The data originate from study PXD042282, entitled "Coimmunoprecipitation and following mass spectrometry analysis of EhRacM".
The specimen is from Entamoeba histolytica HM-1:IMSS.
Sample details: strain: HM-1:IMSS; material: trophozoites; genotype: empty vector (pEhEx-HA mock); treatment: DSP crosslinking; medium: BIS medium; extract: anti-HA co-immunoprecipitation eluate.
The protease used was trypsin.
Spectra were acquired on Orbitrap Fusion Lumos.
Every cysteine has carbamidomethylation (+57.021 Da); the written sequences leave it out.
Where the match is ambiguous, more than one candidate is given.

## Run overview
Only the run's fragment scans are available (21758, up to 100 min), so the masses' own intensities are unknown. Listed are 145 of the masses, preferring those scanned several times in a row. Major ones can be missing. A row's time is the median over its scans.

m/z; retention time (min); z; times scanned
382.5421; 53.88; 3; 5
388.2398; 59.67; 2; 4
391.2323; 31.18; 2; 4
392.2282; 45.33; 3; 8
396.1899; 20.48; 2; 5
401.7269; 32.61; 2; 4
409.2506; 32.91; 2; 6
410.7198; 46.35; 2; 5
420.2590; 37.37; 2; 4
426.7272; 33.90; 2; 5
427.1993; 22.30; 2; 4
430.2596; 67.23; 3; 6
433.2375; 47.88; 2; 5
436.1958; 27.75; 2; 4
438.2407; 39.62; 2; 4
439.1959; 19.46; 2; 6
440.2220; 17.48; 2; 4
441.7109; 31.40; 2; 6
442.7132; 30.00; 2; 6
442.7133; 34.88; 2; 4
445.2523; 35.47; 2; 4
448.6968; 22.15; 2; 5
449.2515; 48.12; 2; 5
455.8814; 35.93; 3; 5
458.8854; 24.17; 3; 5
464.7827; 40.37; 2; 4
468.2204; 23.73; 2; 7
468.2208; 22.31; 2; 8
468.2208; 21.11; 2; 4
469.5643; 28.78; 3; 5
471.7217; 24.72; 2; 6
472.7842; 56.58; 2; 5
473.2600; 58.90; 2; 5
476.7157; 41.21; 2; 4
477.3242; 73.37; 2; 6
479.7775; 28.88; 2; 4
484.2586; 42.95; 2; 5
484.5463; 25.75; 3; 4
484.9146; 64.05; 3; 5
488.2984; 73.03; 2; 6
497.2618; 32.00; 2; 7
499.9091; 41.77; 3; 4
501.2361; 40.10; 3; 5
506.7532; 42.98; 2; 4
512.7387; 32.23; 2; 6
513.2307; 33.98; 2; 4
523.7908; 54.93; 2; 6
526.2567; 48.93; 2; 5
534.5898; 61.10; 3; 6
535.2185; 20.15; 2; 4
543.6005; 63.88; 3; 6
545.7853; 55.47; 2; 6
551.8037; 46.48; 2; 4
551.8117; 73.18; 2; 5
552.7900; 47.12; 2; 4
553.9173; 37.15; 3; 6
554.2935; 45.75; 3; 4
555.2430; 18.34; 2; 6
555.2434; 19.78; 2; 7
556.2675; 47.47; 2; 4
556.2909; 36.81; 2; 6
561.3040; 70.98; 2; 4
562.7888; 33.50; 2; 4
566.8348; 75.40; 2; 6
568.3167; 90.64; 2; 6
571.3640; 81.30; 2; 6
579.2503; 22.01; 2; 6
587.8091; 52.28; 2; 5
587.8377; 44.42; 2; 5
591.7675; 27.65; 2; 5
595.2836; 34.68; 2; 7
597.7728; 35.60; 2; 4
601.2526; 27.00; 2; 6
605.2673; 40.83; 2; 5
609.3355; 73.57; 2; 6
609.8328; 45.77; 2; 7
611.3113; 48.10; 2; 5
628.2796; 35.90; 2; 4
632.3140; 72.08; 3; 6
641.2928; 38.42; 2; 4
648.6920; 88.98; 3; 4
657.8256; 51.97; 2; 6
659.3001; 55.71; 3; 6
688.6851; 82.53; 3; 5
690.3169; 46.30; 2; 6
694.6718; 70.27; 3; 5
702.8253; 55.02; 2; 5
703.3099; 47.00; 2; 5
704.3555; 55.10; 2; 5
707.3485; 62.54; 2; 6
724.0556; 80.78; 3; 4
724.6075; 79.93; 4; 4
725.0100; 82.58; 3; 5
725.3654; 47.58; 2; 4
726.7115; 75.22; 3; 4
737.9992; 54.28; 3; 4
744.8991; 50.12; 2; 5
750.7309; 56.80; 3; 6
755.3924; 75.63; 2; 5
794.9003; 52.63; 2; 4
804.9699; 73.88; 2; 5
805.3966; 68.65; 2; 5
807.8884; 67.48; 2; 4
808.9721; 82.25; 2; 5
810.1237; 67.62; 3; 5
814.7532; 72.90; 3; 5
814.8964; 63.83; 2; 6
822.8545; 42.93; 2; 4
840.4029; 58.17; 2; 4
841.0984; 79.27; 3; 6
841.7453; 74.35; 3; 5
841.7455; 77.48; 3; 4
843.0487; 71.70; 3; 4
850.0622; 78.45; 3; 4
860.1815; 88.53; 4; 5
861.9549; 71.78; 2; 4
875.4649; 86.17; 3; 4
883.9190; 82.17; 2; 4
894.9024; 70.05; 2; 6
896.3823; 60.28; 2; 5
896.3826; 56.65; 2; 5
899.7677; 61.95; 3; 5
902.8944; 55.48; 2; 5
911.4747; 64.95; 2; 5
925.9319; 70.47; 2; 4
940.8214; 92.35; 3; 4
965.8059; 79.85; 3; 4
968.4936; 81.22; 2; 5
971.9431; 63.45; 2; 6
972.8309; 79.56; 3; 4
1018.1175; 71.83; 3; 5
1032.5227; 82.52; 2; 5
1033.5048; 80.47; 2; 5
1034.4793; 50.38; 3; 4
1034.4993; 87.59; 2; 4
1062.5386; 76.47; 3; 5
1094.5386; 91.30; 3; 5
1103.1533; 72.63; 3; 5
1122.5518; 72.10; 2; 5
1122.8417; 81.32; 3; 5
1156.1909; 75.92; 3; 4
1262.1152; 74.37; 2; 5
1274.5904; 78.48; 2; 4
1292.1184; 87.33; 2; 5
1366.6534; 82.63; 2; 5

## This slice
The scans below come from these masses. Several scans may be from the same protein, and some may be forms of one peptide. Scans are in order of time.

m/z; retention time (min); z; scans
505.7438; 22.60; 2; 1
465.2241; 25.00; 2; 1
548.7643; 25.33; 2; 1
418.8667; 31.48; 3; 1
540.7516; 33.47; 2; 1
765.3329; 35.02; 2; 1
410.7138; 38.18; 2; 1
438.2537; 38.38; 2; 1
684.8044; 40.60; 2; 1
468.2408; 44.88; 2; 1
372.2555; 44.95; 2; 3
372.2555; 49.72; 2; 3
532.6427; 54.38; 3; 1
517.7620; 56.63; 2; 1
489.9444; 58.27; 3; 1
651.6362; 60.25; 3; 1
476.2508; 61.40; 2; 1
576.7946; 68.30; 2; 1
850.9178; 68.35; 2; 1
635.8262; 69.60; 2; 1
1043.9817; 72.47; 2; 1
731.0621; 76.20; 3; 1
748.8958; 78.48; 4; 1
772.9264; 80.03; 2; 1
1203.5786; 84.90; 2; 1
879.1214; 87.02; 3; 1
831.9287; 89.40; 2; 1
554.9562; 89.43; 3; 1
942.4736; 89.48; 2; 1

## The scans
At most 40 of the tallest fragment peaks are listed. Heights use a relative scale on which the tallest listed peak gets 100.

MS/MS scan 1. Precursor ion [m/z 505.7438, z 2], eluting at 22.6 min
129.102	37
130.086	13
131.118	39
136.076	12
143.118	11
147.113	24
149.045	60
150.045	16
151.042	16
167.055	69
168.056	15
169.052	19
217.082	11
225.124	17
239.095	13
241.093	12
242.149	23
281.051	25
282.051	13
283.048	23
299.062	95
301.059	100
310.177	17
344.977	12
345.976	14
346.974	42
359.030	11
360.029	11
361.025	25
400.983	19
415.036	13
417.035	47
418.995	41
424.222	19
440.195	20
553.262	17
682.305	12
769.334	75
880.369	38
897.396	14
Peak annotations: 147.113 = y1 +K | 310.177 = y2 +Y | 424.222 = y3 +N | 553.262 = y4 +E | 682.305 = y5 +E | 769.334 = y6 +S | 897.396 = y7 +Q | 242.149 = b2 +IQ | 129.102 = y1-H2O | 130.086 = y1-NH3 | 880.369 = y7-NH3 | 440.195 = y7-H2O(2+) | 225.124 = b2-NH3 | 136.076 = imm(Y)
First choice: IQSEENYK (99%)

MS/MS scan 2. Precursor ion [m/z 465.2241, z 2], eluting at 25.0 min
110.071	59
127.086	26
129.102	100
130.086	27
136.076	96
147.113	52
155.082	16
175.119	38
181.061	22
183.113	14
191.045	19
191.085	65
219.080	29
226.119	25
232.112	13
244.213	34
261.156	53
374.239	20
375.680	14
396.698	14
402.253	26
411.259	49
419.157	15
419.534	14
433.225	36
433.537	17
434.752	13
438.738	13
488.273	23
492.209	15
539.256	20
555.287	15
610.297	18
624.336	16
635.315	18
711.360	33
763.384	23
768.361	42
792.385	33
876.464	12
Peak annotations: 147.113 = y1 +K | 261.156 = y2 +N | 374.239 = y3 +I | 624.336 = y5 +SY | 711.360 = y6 +S | 219.080 = b2 +M(ox)A | 129.102 = y1-H2O | 130.086 = y1-NH3 | 155.082 = b2-CH4SO | 492.209 = b5-CH4SO | 191.085 = a2 | 433.225 = precursor-CH4SO(2+) | 136.076 = imm(Y)
First choice: M(ox)ASSYINK (99%)

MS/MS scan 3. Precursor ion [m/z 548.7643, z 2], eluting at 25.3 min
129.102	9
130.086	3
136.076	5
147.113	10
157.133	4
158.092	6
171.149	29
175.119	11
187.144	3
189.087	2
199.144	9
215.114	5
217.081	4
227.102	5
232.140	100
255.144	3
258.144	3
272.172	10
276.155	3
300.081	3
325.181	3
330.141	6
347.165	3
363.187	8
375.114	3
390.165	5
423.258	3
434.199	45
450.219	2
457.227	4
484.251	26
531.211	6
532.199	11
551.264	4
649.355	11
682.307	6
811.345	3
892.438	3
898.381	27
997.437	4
Peak annotations: 147.113 = y1 +K | 276.155 = y2 +E | 363.187 = y3 +S | 450.219 = y4 +S | 551.264 = y5 +T | 682.307 = y6 +M | 811.345 = y7 +E | 898.381 = y8 +S | 199.144 = b2 +VV | 129.102 = y1-H2O | 130.086 = y1-NH3 | 258.144 = y2-H2O | 171.149 = a2
First choice: VVSEMTSSEK (99%)

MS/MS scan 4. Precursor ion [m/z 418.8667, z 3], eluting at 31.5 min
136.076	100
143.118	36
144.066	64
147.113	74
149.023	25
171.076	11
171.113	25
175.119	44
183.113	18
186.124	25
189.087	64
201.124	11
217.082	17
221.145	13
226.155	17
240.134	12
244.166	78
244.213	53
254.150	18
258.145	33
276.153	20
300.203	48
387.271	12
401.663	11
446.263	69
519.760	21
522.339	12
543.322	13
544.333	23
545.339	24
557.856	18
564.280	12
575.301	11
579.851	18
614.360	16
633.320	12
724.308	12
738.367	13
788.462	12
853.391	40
Peak annotations: 147.113 = y1 +K | 276.153 = y2 +E | 446.263 = y4 +GL | 575.301 = y5 +E | 738.367 = y6 +Y | 853.391 = y7 +D | 519.760 = y9(2+) +GK | 217.082 = b2 +DT | 258.145 = y2-H2O | 189.087 = a2 | 136.076 = imm(Y)
First choice: DTGKDYEGLEK (99%)

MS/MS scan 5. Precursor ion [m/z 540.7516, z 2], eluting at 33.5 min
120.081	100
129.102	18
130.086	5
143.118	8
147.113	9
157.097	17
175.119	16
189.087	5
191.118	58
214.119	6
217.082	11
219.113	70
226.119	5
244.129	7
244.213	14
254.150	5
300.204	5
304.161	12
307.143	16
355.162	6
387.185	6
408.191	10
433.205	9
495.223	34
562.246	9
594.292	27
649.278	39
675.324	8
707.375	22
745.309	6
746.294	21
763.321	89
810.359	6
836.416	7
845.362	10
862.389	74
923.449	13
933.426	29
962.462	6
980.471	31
Peak annotations: 175.119 = y1 +R | 304.161 = y2 +E | 433.205 = y3 +E | 562.246 = y4 +E | 649.278 = y5 +S | 763.321 = y6 +N | 862.389 = y7 +V | 933.426 = y8 +A | 219.113 = b2 +FA | 745.309 = y6-H2O | 746.294 = y6-NH3 | 845.362 = y7-NH3 | 191.118 = a2 | 189.087 = SE-CO internal | 214.119 = VN internal | 217.082 = SE internal | 120.081 = imm(F)
First choice: FAVNSEEER (99%)
Apparently also in the isolation window: VGSELVSTCK, charge 2, m/z 540.27; its peaks: 147.113 = y1 | 157.097 = b2 | 244.129 = b3 | 307.143 = y2 | 408.191 = y3 | 495.223 = y4 | 594.292 = y5 | 707.375 = y6 | 836.416 = y7 | 923.449 = y8 | 980.471 = y9

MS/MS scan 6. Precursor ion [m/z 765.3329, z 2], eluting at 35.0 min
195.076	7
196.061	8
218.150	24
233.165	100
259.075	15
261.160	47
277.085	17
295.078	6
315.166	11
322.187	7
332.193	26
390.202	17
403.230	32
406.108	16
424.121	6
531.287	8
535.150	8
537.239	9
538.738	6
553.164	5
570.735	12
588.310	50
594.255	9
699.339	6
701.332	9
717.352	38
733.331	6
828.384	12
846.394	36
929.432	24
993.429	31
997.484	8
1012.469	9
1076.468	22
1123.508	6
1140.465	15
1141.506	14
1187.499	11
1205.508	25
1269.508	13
Peak annotations: 218.150 = y2 +AK | 332.193 = y3 +N | 403.230 = y4 +A | 531.287 = y5 +Q | 588.310 = y6 +G | 717.352 = y7 +E | 846.394 = y8 +E | 993.429 = y9 +M(ox) | 1140.465 = y10 +M(ox) | 570.735 = y10(2+) | 1269.508 = y11 +E | 261.160 = b2 +FL | 390.202 = b3 +E | 537.239 = b4 +M(ox) | 315.166 = y3-NH3 | 699.339 = y7-H2O | 828.384 = y8-H2O | 929.432 = y9-CH4SO | 1076.468 = y10-CH4SO | 538.738 = y10-CH4SO(2+) | 1205.508 = y11-CH4SO | 233.165 = a2 | 733.331 = precursor-CH4SO(2+) | 259.075 = EM(ox)-H2O internal | 277.085 = EM(ox) internal | 295.078 = M(ox)M(ox) internal | 406.108 = EM(ox)M(ox)-H2O internal | 424.121 = EM(ox)M(ox) internal | 553.164 = EM(ox)M(ox)E internal
First choice: FLEM(ox)M(ox)EEGQANAK (99%)

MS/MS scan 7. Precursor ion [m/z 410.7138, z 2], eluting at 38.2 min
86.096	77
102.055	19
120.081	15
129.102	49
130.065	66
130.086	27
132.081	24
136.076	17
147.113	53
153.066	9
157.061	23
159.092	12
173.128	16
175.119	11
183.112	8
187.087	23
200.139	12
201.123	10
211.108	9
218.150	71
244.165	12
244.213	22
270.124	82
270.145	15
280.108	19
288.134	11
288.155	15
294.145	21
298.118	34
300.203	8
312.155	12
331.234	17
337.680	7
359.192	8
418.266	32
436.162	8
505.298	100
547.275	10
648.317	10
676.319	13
Peak annotations: 147.113 = y1 +K | 218.150 = y2 +A | 331.234 = y3 +I | 418.266 = y4 +S | 505.298 = y5 +S | 129.102 = y1-H2O | 130.086 = y1-NH3 | 200.139 = y2-H2O | 201.123 = y2-NH3 | 337.680 = y6-NH3(2+) | 298.118 = b2-H2O | 102.055 = a1 | 288.134 = a2 | 270.145 = SSI-H2O internal | 288.155 = SSI internal | 359.192 = SSIA internal | 86.096 = imm(L/I) | 159.092 = imm(W)
First choice: EWSSIAK (99%)

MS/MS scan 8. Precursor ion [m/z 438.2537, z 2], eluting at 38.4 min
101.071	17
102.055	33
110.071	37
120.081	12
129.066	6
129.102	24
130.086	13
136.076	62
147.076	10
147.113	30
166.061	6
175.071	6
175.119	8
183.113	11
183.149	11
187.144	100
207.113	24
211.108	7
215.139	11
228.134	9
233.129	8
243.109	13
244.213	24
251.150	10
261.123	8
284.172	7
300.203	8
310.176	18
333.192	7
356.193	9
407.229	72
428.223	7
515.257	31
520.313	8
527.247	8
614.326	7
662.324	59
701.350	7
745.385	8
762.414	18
Peak annotations: 147.113 = y1 +K | 310.176 = y2 +Y | 407.229 = y3 +P | 520.313 = y4 +I | 762.414 = y6 +NQ | 228.134 = b2 +LN | 356.193 = b3 +Q | 129.102 = y1-H2O | 130.086 = y1-NH3 | 745.385 = y6-NH3 | 211.108 = b2-NH3 | 101.071 = imm(Q) | 136.076 = imm(Y)
First choice: LNQIPYK (99%)

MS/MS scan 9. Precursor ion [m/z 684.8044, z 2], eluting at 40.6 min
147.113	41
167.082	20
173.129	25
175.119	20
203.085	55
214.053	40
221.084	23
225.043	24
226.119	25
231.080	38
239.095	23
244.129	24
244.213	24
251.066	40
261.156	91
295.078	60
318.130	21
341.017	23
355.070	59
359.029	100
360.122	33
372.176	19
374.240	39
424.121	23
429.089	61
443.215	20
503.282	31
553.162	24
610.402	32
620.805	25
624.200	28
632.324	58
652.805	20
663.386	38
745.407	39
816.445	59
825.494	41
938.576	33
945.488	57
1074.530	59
Peak annotations: 147.113 = y1 +K | 261.156 = y2 +N | 374.240 = y3 +I | 503.282 = y4 +E | 632.324 = y5 +E | 745.407 = y6 +I | 816.445 = y7 +A | 945.488 = y8 +E | 1074.530 = y9 +E | 295.078 = b2 +M(ox)M(ox) | 424.121 = b3 +E | 553.162 = b4 +E | 624.200 = b5 +A | 244.129 = y2-NH3 | 231.080 = b2-CH4SO | 360.122 = b3-CH4SO | 652.805 = precursor-CH4SO(2+) | 372.176 = IEE internal | 443.215 = EEAI internal
First choice: M(ox)M(ox)EEAIEEINK (99%)

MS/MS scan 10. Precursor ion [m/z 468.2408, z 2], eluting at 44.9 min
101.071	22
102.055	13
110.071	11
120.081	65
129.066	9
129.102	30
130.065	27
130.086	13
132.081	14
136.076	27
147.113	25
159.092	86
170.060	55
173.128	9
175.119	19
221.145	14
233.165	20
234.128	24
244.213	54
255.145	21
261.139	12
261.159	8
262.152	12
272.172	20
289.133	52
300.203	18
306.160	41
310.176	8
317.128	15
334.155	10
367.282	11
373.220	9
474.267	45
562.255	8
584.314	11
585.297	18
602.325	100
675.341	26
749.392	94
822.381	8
Peak annotations: 175.119 = y1 +R | 272.172 = y2 +P | 373.220 = y3 +T | 474.267 = y4 +T | 602.325 = y5 +Q | 749.392 = y6 +F | 334.155 = b2 +WF | 255.145 = y2-NH3 | 584.314 = y5-H2O | 585.297 = y5-NH3 | 306.160 = a2 | 101.071 = imm(Q) | 120.081 = imm(F) | 159.092 = imm(W)
First choice: WFQTTPR (99%)

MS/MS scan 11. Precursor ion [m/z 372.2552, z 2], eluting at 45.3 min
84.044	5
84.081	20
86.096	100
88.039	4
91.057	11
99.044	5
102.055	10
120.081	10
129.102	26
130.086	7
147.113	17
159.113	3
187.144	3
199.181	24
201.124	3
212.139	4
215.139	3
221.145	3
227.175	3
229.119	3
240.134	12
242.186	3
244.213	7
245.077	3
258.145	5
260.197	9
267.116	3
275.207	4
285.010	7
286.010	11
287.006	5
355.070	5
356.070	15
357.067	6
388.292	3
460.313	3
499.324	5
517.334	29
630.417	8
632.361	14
Peak annotations: 147.113 = y1 +K | 260.197 = y2 +I | 460.313 = y4 +TV | 517.334 = y5 +G | 630.417 = y6 +I | 227.175 = b2 +LI | 129.102 = y1-H2O | 130.086 = y1-NH3 | 242.186 = y2-H2O | 499.324 = y5-H2O | 199.181 = a2 | 201.124 = TV internal | 240.134 = GTV-H2O internal | 258.145 = GTV internal | 84.081 = imm(K-NH3) | 86.096 = imm(L/I)
First choice: LIGTVIK (60%); or IIGTVLK (25%); or something else (15%)

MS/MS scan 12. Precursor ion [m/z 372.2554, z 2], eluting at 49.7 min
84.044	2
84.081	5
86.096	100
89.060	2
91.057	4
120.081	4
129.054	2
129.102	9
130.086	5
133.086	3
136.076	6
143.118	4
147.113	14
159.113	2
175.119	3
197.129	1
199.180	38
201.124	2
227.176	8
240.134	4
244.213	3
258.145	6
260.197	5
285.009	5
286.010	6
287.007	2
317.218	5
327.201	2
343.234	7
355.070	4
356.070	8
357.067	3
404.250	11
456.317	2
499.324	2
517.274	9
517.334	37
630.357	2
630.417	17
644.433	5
Peak annotations: 147.113 = y1 +K | 260.197 = y2 +I | 317.218 = y3 +G | 404.250 = y4 +S | 517.334 = y5 +L | 630.417 = y6 +I | 227.176 = b2 +II | 129.102 = y1-H2O | 130.086 = y1-NH3 | 499.324 = y5-H2O | 199.180 = a2 | 201.124 = LS internal | 240.134 = LSG-H2O internal | 258.145 = LSG internal | 84.081 = imm(K-NH3) | 86.096 = imm(L/I)
First choice: IILSGIK (85%); or ILSLGIK (5%)

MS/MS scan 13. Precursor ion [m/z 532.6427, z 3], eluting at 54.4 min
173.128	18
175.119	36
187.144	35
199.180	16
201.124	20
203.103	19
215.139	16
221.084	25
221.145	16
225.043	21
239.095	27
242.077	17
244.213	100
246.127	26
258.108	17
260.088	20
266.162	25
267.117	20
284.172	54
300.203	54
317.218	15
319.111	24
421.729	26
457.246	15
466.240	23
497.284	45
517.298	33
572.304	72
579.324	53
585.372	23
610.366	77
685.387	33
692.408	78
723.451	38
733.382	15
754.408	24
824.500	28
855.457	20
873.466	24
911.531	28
Peak annotations: 284.172 = y2 +HK | 497.284 = y4 +NV | 610.366 = y5 +I | 723.451 = y6 +L | 824.500 = y7 +T | 911.531 = y8 +S | 572.304 = b5 | 685.387 = b6 +I | 873.466 = b8 +ST | 266.162 = y2-H2O | 754.408 = b7-H2O | 855.457 = b8-H2O
First choice: KIQSDISTLINVHK (99%)

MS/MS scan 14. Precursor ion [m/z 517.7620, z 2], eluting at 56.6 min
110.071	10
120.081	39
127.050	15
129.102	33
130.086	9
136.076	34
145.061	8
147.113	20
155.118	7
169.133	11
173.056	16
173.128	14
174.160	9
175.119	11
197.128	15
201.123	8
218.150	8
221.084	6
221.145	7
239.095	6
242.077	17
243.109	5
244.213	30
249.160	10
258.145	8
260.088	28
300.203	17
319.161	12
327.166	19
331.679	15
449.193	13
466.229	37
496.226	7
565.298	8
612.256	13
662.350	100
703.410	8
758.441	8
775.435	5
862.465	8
Peak annotations: 147.113 = y1 +K | 319.161 = y3 +GD | 466.229 = y4 +F | 565.298 = y5 +V | 662.350 = y6 +P | 331.679 = y6(2+) | 775.435 = y7 +L | 862.465 = y8 +S | 173.056 = b2 +GD | 260.088 = b3 +S | 129.102 = y1-H2O | 130.086 = y1-NH3 | 242.077 = b3-H2O | 145.061 = a2 | 169.133 = PV-CO internal | 173.128 = SL-CO internal | 197.128 = PV internal | 201.123 = SL internal | 120.081 = imm(F)
First choice: GDSLPVFGDK (99%)

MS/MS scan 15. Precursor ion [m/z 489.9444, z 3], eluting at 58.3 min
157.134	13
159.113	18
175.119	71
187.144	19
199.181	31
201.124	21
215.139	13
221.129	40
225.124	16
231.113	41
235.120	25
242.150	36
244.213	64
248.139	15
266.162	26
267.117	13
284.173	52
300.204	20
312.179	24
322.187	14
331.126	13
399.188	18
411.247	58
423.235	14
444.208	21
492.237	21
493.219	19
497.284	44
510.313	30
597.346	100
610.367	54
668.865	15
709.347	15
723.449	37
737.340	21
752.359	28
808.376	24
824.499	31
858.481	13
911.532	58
Against scan 13, the neutral mass is about 128.09 Da lighter. Recurring here: scan 13's y2, y4, y5, y6, y7 and y8. Moved by the same mass: that scan's b5 to 444.208 (b4 here).
Peak annotations: 284.173 = y2 +HK | 497.284 = y4 +NV | 610.367 = y5 +I | 723.449 = y6 +L | 824.499 = y7 +T | 911.532 = y8 +S | 242.150 = b2 +IQ | 444.208 = b4 +SD | 266.162 = y2-H2O | 668.865 = y12-H2O(2+) | 225.124 = b2-NH3 | 331.126 = QSD internal
First choice: IQSDISTLINVHK (99%)

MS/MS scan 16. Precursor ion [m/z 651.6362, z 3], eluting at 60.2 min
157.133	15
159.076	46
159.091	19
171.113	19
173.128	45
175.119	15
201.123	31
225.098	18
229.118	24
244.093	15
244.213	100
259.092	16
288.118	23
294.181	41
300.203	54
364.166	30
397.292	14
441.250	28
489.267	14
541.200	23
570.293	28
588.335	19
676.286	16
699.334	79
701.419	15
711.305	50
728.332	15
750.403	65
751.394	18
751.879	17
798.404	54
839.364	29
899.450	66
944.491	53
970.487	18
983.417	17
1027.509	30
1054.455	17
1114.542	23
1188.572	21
Peak annotations: 294.181 = y2 +FK | 441.250 = y3 +F | 570.293 = y4 +E | 699.334 = y5 +E | 798.404 = y6 +V | 899.450 = y7 +T | 970.487 = y8 +A | 1027.509 = y9 +G | 1114.542 = y10 +S | 171.113 = b2 +GL | 711.305 = b7 | 839.364 = b8 +Q | 983.417 = b10 +SG | 1054.455 = b11 +A | 173.128 = LS-CO internal | 201.123 = LS internal | 225.098 = SH internal | 244.093 = DQ internal | 259.092 = EE internal
First choice: GLSHNSDQSGATVEEFFK (99%)
Apparently also in the isolation window: IDENEIVDNLK, charge 2, m/z 651.33; its peaks: 229.118 = b2 | 489.267 = y4 | 588.335 = y5 | 701.419 = y6 | 1188.572 = y10

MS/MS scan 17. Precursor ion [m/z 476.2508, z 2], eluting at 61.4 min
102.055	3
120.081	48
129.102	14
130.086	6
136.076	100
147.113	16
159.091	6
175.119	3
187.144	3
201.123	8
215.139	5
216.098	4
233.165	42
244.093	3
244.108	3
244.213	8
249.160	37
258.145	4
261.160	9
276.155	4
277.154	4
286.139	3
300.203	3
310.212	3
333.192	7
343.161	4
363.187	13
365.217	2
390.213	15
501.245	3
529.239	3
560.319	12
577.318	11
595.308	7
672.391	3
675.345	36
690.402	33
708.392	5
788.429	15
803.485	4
Peak annotations: 147.113 = y1 +K | 333.192 = y2 +W | 390.213 = y3 +G | 560.319 = y5 +GI | 675.345 = y6 +D | 788.429 = y7 +L | 277.154 = b2 +YL | 129.102 = y1-H2O | 130.086 = y1-NH3 | 249.160 = a2 | 244.108 = GW internal | 286.139 = LDG internal | 343.161 = DGIG internal | 136.076 = imm(Y) | 159.091 = imm(W)
First choice: YLDGIGWK (99%)

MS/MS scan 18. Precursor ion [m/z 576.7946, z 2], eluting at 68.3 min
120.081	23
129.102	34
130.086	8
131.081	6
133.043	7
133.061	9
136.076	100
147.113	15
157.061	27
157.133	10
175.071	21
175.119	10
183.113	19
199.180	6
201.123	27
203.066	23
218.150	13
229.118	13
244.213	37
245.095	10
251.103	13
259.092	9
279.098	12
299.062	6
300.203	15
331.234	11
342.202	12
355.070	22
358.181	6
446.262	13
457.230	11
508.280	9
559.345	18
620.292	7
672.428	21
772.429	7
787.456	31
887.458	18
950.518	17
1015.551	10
Peak annotations: 147.113 = y1 +K | 218.150 = y2 +A | 331.234 = y3 +I | 446.262 = y4 +D | 559.345 = y5 +L | 672.428 = y6 +L | 787.456 = y7 +D | 950.518 = y8 +Y | 203.066 = b2 +SD | 129.102 = y1-H2O | 130.086 = y1-NH3 | 201.123 = y2-NH3 | 175.071 = a2 | 229.118 = DL internal | 251.103 = DY-CO internal | 279.098 = DY internal | 342.202 = DLL internal | 457.230 = DLLD internal | 136.076 = imm(Y)
First choice: SDYDLLDIAK (99%)

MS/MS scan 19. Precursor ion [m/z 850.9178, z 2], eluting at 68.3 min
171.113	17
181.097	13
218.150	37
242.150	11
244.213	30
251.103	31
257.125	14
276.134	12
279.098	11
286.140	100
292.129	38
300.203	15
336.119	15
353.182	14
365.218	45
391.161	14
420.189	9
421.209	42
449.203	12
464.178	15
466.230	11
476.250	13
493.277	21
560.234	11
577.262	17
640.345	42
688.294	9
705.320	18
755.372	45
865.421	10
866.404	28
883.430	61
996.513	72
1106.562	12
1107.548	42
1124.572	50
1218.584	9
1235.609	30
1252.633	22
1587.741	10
Peak annotations: 218.150 = y2 +AK | 365.218 = y3 +F | 493.277 = y4 +Q | 640.345 = y5 +F | 755.372 = y6 +D | 883.430 = y7 +Q | 996.513 = y8 +L | 1124.572 = y9 +Q | 1252.633 = y10 +Q | 1587.741 = y13 +GDY | 171.113 = b2 +IG | 286.140 = b3 +D | 449.203 = b4 +Y | 577.262 = b5 +Q | 705.320 = b6 +Q | 476.250 = y4-NH3 | 865.421 = y7-H2O | 866.404 = y7-NH3 | 1106.562 = y9-H2O | 1107.548 = y9-NH3 | 1235.609 = y10-NH3 | 560.234 = b5-NH3 | 688.294 = b6-NH3 | 421.209 = a4 | 242.150 = QL internal | 251.103 = DY-CO internal | 257.125 = QQ internal | 276.134 = FQ internal | 279.098 = DY internal | 292.129 = YQ internal | 336.119 = GDY internal | 391.161 = QDF internal | 420.189 = YQQ internal | 464.178 = GDYQ internal
First choice: IGDYQQLQDFQFAK (99%)

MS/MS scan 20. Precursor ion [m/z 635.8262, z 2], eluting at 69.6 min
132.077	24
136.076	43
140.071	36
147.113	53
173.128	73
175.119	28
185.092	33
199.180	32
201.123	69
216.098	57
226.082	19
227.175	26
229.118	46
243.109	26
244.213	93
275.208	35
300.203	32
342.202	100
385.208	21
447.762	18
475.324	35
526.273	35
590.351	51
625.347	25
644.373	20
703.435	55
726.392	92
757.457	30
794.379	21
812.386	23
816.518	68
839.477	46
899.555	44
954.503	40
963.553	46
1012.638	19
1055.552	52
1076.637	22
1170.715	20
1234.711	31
Peak annotations: 175.119 = y1 +R | 526.273 = y4 +FGF | 625.347 = y5 +V | 726.392 = y6 +T | 839.477 = y7 +I | 954.503 = y8 +D | 1055.552 = y9 +T | 216.098 = b2 +TN
First choice: TNTDITVFGFR (99%)
Apparently also in the isolation window: QTSINQGTLM(ox)LLDSLKK, charge 3, m/z 636.02; its peaks: 147.113 = y1 | 275.208 = y2 | 475.324 = y4 | 590.351 = y5 | 703.435 = y6 | 816.518 = y7 | 963.553 = y8 | 1076.637 = y9 | 1234.711 = y11

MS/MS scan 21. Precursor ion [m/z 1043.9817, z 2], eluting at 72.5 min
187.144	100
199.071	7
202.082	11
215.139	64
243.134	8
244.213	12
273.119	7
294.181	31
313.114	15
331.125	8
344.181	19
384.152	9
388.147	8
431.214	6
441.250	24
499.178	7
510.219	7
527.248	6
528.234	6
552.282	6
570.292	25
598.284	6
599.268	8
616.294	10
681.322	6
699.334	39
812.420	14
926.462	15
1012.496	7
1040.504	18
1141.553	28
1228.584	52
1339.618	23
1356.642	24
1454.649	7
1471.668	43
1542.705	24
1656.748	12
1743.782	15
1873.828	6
Peak annotations: 294.181 = y2 +FK | 441.250 = y3 +F | 570.292 = y4 +E | 699.334 = y5 +E | 812.420 = y6 +I | 926.462 = y7 +N | 1040.504 = y8 +N | 1141.553 = y9 +T | 1228.584 = y10 +S | 1356.642 = y11 +Q | 1471.668 = y12 +D | 1542.705 = y13 +A | 1656.748 = y14 +N | 1743.782 = y15 +S | 215.139 = b2 +TL | 344.181 = b3 +E | 431.214 = b4 +S | 616.294 = b6 +NA | 552.282 = y4-H2O | 681.322 = y5-H2O | 1339.618 = y11-NH3 | 1454.649 = y12-NH3 | 527.248 = b5-H2O | 528.234 = b5-NH3 | 598.284 = b6-H2O | 599.268 = b6-NH3 | 187.144 = a2 | 202.082 = SN internal | 243.134 = LE internal | 273.119 = SNA internal | 313.114 = ESN-H2O internal | 331.125 = ESN internal | 388.147 = SNAD internal
First choice: TLESNADQSTNNIEEFFK (99%)

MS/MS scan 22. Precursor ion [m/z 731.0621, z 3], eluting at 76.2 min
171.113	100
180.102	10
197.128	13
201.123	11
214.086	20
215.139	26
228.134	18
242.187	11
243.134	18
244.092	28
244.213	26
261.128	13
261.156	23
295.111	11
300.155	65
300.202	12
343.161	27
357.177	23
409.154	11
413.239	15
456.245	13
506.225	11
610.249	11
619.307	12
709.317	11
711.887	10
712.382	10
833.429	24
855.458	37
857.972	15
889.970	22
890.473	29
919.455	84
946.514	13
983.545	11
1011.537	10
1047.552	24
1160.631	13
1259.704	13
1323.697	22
Peak annotations: 261.156 = y2 +NK | 610.249 = y5 +M(ox)SD | 709.317 = y6 +V | 919.455 = y8 +PI | 1047.552 = y9 +K | 1160.631 = y10 +L | 1323.697 = y11 +Y | 711.887 = y12(2+) +V | 833.429 = y14(2+) +NE | 889.970 = y15(2+) +L | 946.514 = y16(2+) +I | 171.113 = b2 +GL | 300.155 = b3 +E | 413.239 = b4 +I | 855.458 = y8-CH4SO | 983.545 = y9-CH4SO | 1259.704 = y11-CH4SO | 857.972 = y15-CH4SO(2+) | 215.139 = LE-CO internal | 228.134 = LN internal | 242.187 = LK internal | 243.134 = LE internal | 244.092 = NE internal | 343.161 = NEV internal | 357.177 = LNE internal | 456.245 = LNEV internal | 506.225 = NEVY internal | 890.473 = y15(2+)+i
First choice: GLEILNEVYLKPIVM(ox)SDNK (99%)

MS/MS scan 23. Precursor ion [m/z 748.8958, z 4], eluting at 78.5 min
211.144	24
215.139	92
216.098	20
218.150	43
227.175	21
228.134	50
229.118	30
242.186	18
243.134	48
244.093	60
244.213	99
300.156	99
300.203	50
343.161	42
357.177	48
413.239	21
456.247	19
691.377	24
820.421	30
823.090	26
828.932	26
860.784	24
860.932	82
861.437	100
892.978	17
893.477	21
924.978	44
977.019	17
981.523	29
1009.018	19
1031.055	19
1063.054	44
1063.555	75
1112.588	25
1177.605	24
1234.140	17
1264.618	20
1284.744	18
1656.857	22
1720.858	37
Compared with scan 22, this peptide measures about 801.39 Da heavier. Recurring here: scan 22's b3 and b4. Moved by the same mass, divided by the ion's charge: that scan's y8 to 1720.858 (y15 here), y12(2+) to 1112.588 (y19(2+) here), y14(2+) to 1234.140 (y21(2+) here).
Peak annotations: 218.150 = y2 +AK | 691.377 = y6 | 820.421 = y7 +E | 1264.618 = y11 | 1720.858 = y15 | 860.932 = y15(2+) | 924.978 = y16(2+) +K | 981.523 = y17(2+) +L | 1063.054 = y18(2+) +Y | 1112.588 = y19(2+) +V | 1234.140 = y21(2+) +NE | 823.090 = y21(3+) | 860.784 = y22(3+) +L | 300.156 = b3 +GLE | 413.239 = b4 +I | 1656.857 = y15-CH4SO | 828.932 = y15-CH4SO(2+) | 892.978 = y16-CH4SO(2+) | 1031.055 = y18-CH4SO(2+) | 343.161 = NEV internal | 357.177 = LNE internal | 456.247 = LNEV internal | 861.437 = y15(2+)+i | 893.477 = y16-CH4SO(2+)+i | 1063.555 = y18(2+)+i
First choice: GLEILNEVYLKPIVM(ox)SDNKEWSSIAK (99%)

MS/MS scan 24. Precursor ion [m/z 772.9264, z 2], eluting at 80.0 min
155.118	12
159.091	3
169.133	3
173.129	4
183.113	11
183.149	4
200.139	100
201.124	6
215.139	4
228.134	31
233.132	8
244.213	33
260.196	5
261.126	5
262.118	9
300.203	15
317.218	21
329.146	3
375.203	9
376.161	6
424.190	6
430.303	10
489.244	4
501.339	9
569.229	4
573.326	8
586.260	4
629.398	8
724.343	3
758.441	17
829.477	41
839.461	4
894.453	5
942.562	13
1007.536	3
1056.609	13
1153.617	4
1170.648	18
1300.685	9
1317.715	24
Peak annotations: 260.196 = y2 +IK | 317.218 = y3 +G | 430.303 = y4 +I | 501.339 = y5 +A | 629.398 = y6 +Q | 758.441 = y7 +E | 829.477 = y8 +A | 942.562 = y9 +L | 1056.609 = y10 +N | 1170.648 = y11 +N | 1317.715 = y12 +F | 228.134 = b2 +NI | 375.203 = b3 +F | 489.244 = b4 +N | 1153.617 = y11-NH3 | 1300.685 = y12-NH3 | 586.260 = b5-NH3 | 200.139 = a2 | 262.118 = FN internal | 329.146 = AEQ internal | 376.161 = FNN internal
First choice: NIFNNLAEQAIGIK (99%)

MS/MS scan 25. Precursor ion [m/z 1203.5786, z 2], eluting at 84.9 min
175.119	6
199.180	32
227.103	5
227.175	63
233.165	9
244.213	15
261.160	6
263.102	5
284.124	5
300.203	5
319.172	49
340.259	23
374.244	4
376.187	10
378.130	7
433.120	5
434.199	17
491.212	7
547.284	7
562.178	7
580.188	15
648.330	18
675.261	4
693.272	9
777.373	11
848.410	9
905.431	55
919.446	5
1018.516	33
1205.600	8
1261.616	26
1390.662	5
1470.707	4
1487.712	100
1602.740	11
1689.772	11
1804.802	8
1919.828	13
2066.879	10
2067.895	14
Peak annotations: 175.119 = y1 +R | 319.172 = y3 +GS | 434.199 = y4 +D | 547.284 = y5 +I | 648.330 = y6 +T | 777.373 = y7 +E | 848.410 = y8 +A | 905.431 = y9 +G | 1018.516 = y10 +L | 1261.616 = y12 +GW | 1390.662 = y13 +E | 1487.712 = y14 +P | 1602.740 = y15 +D | 1689.772 = y16 +S | 1804.802 = y17 +D | 1919.828 = y18 +D | 2066.879 = y19 +F | 227.175 = b2 +II | 340.259 = b3 +I | 919.446 = b8 | 199.180 = a2 | 227.103 = PE internal | 233.165 = IF-CO internal | 261.160 = IF internal | 263.102 = FD internal | 284.124 = PEG internal | 374.244 = IIF internal | 376.187 = IFD internal | 378.130 = FDD internal | 433.120 = DDSD internal | 491.212 = IFDD internal | 2067.895 = y19+i
First choice: IIIFDDSDPEGWLGAETIDGSR (99%)

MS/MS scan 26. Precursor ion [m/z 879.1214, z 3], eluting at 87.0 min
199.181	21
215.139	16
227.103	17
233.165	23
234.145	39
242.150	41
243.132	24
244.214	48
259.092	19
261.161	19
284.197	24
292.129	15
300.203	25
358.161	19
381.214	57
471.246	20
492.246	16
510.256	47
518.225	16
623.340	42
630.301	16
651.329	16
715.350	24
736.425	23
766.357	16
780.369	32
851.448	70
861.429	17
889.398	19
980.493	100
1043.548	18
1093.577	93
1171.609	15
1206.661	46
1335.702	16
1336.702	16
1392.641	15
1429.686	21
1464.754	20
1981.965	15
Peak annotations: 234.145 = y2 +SK | 381.214 = y3 +F | 510.256 = y4 +E | 623.340 = y5 +L | 736.425 = y6 +L | 851.448 = y7 +D | 980.493 = y8 +E | 1093.577 = y9 +L | 1206.661 = y10 +L | 1335.702 = y11 +E | 1464.754 = y12 +E | 1981.965 = y16 | 284.197 = b3 +GII | 1043.548 = b9 | 1171.609 = b10 +Q | 1429.686 = b12 +EE | 715.350 = b12(2+) | 492.246 = y4-H2O | 215.139 = EL-CO internal | 227.103 = PE internal | 242.150 = IQ internal | 243.132 = EL internal | 259.092 = EE internal | 292.129 = YQ internal | 358.161 = LED internal | 471.246 = LLED internal | 518.225 = PEYQ internal | 1336.702 = y11+i
First choice: GIIQNKPEYQEELLEDLLEFSK (99%)

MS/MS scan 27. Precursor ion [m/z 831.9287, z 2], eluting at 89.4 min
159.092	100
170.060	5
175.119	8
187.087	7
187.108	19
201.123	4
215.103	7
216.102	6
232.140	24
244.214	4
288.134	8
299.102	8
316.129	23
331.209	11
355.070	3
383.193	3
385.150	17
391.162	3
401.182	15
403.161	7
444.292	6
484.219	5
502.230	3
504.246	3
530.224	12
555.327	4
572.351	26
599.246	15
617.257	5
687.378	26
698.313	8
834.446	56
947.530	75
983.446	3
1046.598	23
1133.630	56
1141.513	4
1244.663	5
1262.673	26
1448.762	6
Peak annotations: 175.119 = y1 +R | 232.140 = y2 +G | 331.209 = y3 +V | 444.292 = y4 +I | 572.351 = y5 +Q | 687.378 = y6 +D | 834.446 = y7 +F | 947.530 = y8 +L | 1046.598 = y9 +V | 1133.630 = y10 +S | 1262.673 = y11 +E | 1448.762 = y12 +W | 215.103 = b2 +DV | 401.182 = b3 +W | 530.224 = b4 +E | 617.257 = b5 +S | 555.327 = y5-NH3 | 1244.663 = y11-H2O | 599.246 = b5-H2O | 698.313 = b6-H2O | 187.108 = a2 | 502.230 = a4 | 288.134 = WE-CO internal | 316.129 = WE internal | 385.150 = WES-H2O internal | 391.162 = FDQ internal | 403.161 = WES internal | 504.246 = LFDQ internal | 159.092 = imm(W)
First choice: DVWESVLFDQIVGR (99%)

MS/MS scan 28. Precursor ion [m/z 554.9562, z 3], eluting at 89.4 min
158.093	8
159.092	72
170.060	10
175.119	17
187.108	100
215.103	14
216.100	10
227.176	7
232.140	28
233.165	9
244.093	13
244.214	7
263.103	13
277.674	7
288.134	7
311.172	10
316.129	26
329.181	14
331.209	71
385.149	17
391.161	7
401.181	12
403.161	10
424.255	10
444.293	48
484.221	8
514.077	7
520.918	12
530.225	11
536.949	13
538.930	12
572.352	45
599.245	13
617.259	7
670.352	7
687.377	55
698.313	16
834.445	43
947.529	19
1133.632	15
The same neutral mass as scan 27, at another charge and at about the same time. The peaks in common include that scan's y2, y3, y4, y5, y6, y7, y8 and y10.
Peak annotations: 175.119 = y1 +R | 232.140 = y2 +G | 331.209 = y3 +V | 444.293 = y4 +I | 572.352 = y5 +Q | 687.377 = y6 +D | 834.445 = y7 +F | 947.529 = y8 +L | 1133.632 = y10 +SV | 215.103 = b2 +DV | 401.181 = b3 +W | 530.225 = b4 +E | 617.259 = b5 +S | 158.093 = y1-NH3 | 670.352 = y6-NH3 | 599.245 = b5-H2O | 698.313 = b6-H2O | 187.108 = a2 | 244.093 = DQ internal | 263.103 = FD internal | 288.134 = WE-CO internal | 316.129 = WE internal | 385.149 = WES-H2O internal | 391.161 = FDQ internal | 403.161 = WES internal | 159.092 = imm(W)
First choice: DVWESVLFDQIVGR (99%)

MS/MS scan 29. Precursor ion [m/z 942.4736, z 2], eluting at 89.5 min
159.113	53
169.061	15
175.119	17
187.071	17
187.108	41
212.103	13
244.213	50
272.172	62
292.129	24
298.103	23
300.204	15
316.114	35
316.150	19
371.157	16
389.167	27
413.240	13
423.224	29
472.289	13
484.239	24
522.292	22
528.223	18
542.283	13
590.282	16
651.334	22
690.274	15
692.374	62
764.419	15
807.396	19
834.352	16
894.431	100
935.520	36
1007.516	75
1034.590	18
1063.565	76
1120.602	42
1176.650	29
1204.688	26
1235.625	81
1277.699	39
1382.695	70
Peak annotations: 175.119 = y1 +R | 272.172 = y2 +P | 472.289 = y4 +SI | 692.374 = y6 +GY | 807.396 = y7 +D | 894.431 = y8 +S | 1007.516 = y9 +L | 1120.602 = y10 +L | 1235.625 = y11 +D | 1382.695 = y12 +F | 187.108 = b2 +SV | 389.167 = b4 +SD | 371.157 = b4-H2O | 484.239 = b5-H2O | 159.113 = a2 | 316.150 = SDL internal
First choice: SVSDLFDLLSDGYSIPR (99%)

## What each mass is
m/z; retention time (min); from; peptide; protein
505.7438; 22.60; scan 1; IQSEENYK; Rho guanine nucleotide exchange factor, putative (C4M2M6)
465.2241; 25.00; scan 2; M(ox)ASSYINK; Rho guanine nucleotide exchange factor, putative (C4M2M6)
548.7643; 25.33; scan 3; VVSEMTSSEK; Rho guanine nucleotide exchange factor, putative (C4M2M6)
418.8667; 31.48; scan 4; DTGKDYEGLEK; Rho guanine nucleotide exchange factor, putative (C4M2M6)
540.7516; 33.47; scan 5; FAVNSEEER; Rho guanine nucleotide exchange factor, putative (C4M2M6)
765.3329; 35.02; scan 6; FLEM(ox)M(ox)EEGQANAK; Rho guanine nucleotide exchange factor, putative (C4M2M6)
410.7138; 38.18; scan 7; EWSSIAK; Rho guanine nucleotide exchange factor, putative (C4M2M6)
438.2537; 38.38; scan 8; LNQIPYK; Rho guanine nucleotide exchange factor, putative (C4M2M6)
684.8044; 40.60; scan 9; M(ox)M(ox)EEAIEEINK; Rho guanine nucleotide exchange factor, putative (C4M2M6)
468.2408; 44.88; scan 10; WFQTTPR; Variant sh3 domain containing protein (C4LYT8)
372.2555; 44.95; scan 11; LIGTVIK (I or L uncertain); Rho guanine nucleotide exchange factor, putative (C4M2M6)
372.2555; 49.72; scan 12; IILSGIK; Ral GTPase-activating protein subunit alpha/beta N-terminal domain-containing protein (C4M1D9)
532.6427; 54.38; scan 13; KIQSDISTLINVHK; Rho guanine nucleotide exchange factor, putative (C4M2M6)
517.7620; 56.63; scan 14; GDSLPVFGDK; Rho guanine nucleotide exchange factor, putative (C4M2M6)
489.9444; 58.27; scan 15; IQSDISTLINVHK; Rho guanine nucleotide exchange factor, putative (C4M2M6)
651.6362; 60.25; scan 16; GLSHNSDQSGATVEEFFK; Rho guanine nucleotide exchange factor, putative (C4M2M6)
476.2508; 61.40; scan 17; YLDGIGWK; Fungal lipase-type domain-containing protein (C4MAW4)
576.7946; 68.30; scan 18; SDYDLLDIAK; Fungal lipase-type domain-containing protein (C4MAW4)
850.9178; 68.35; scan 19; IGDYQQLQDFQFAK; Rho guanine nucleotide exchange factor, putative (C4M2M6)
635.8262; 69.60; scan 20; TNTDITVFGFR; Fungal lipase-type domain-containing protein (C4MAW4)
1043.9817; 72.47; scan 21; TLESNADQSTNNIEEFFK; Rho guanine nucleotide exchange factor, putative (C4M2M6)
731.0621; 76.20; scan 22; GLEILNEVYLKPIVM(ox)SDNK; Rho guanine nucleotide exchange factor, putative (C4M2M6)
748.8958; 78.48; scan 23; GLEILNEVYLKPIVM(ox)SDNKEWSSIAK; Rho guanine nucleotide exchange factor, putative (C4M2M6)
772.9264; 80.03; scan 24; NIFNNLAEQAIGIK; Vacuolar protein sorting 35, putative (C4LWG4)
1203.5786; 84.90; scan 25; IIIFDDSDPEGWLGAETIDGSR; Variant sh3 domain containing protein (C4LYT8)
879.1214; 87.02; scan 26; GIIQNKPEYQEELLEDLLEFSK; Vacuolar protein sorting 35, putative (C4LWG4)
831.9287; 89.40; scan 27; DVWESVLFDQIVGR; Rho guanine nucleotide exchange factor, putative (C4M2M6)
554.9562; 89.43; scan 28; DVWESVLFDQIVGR; Rho guanine nucleotide exchange factor, putative (C4M2M6)
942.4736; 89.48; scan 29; SVSDLFDLLSDGYSIPR; Vacuolar protein sorting 35, putative (C4LWG4)

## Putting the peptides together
- Scans 1, 2, 3, 4, 5, 6, 7, 8, 9, 11, 13, 14, 15, 16, 19, 21, 22, 23, 27 and 28: 19 peptides of Rho guanine nucleotide exchange factor, putative (EHI_005910, C4M2M6). These scans cover residues 73-90, 108-117, 122-161, 163-185, 195-202, 268-278, 298-305, 439-461, 525-542, 806-812, 824-848 and 877-883 of its 921 residues.
- Scans 10 and 25: 2 peptides of Variant sh3 domain containing protein (EHI_010510, C4LYT8). These scans cover residues 31-37 and 305-326 of its 338 residues.
- Scans 17, 18 and 20: 3 peptides of Fungal lipase-type domain-containing protein (EHI_077750, C4MAW4). These scans cover residues 579-586, 612-622 and 676-685 of its 823 residues.
- Scans 24, 26 and 29: 3 peptides of Vacuolar protein sorting 35, putative (EHI_096520, C4LWG4). These scans cover residues 31-47, 99-120 and 438-451 of its 697 residues.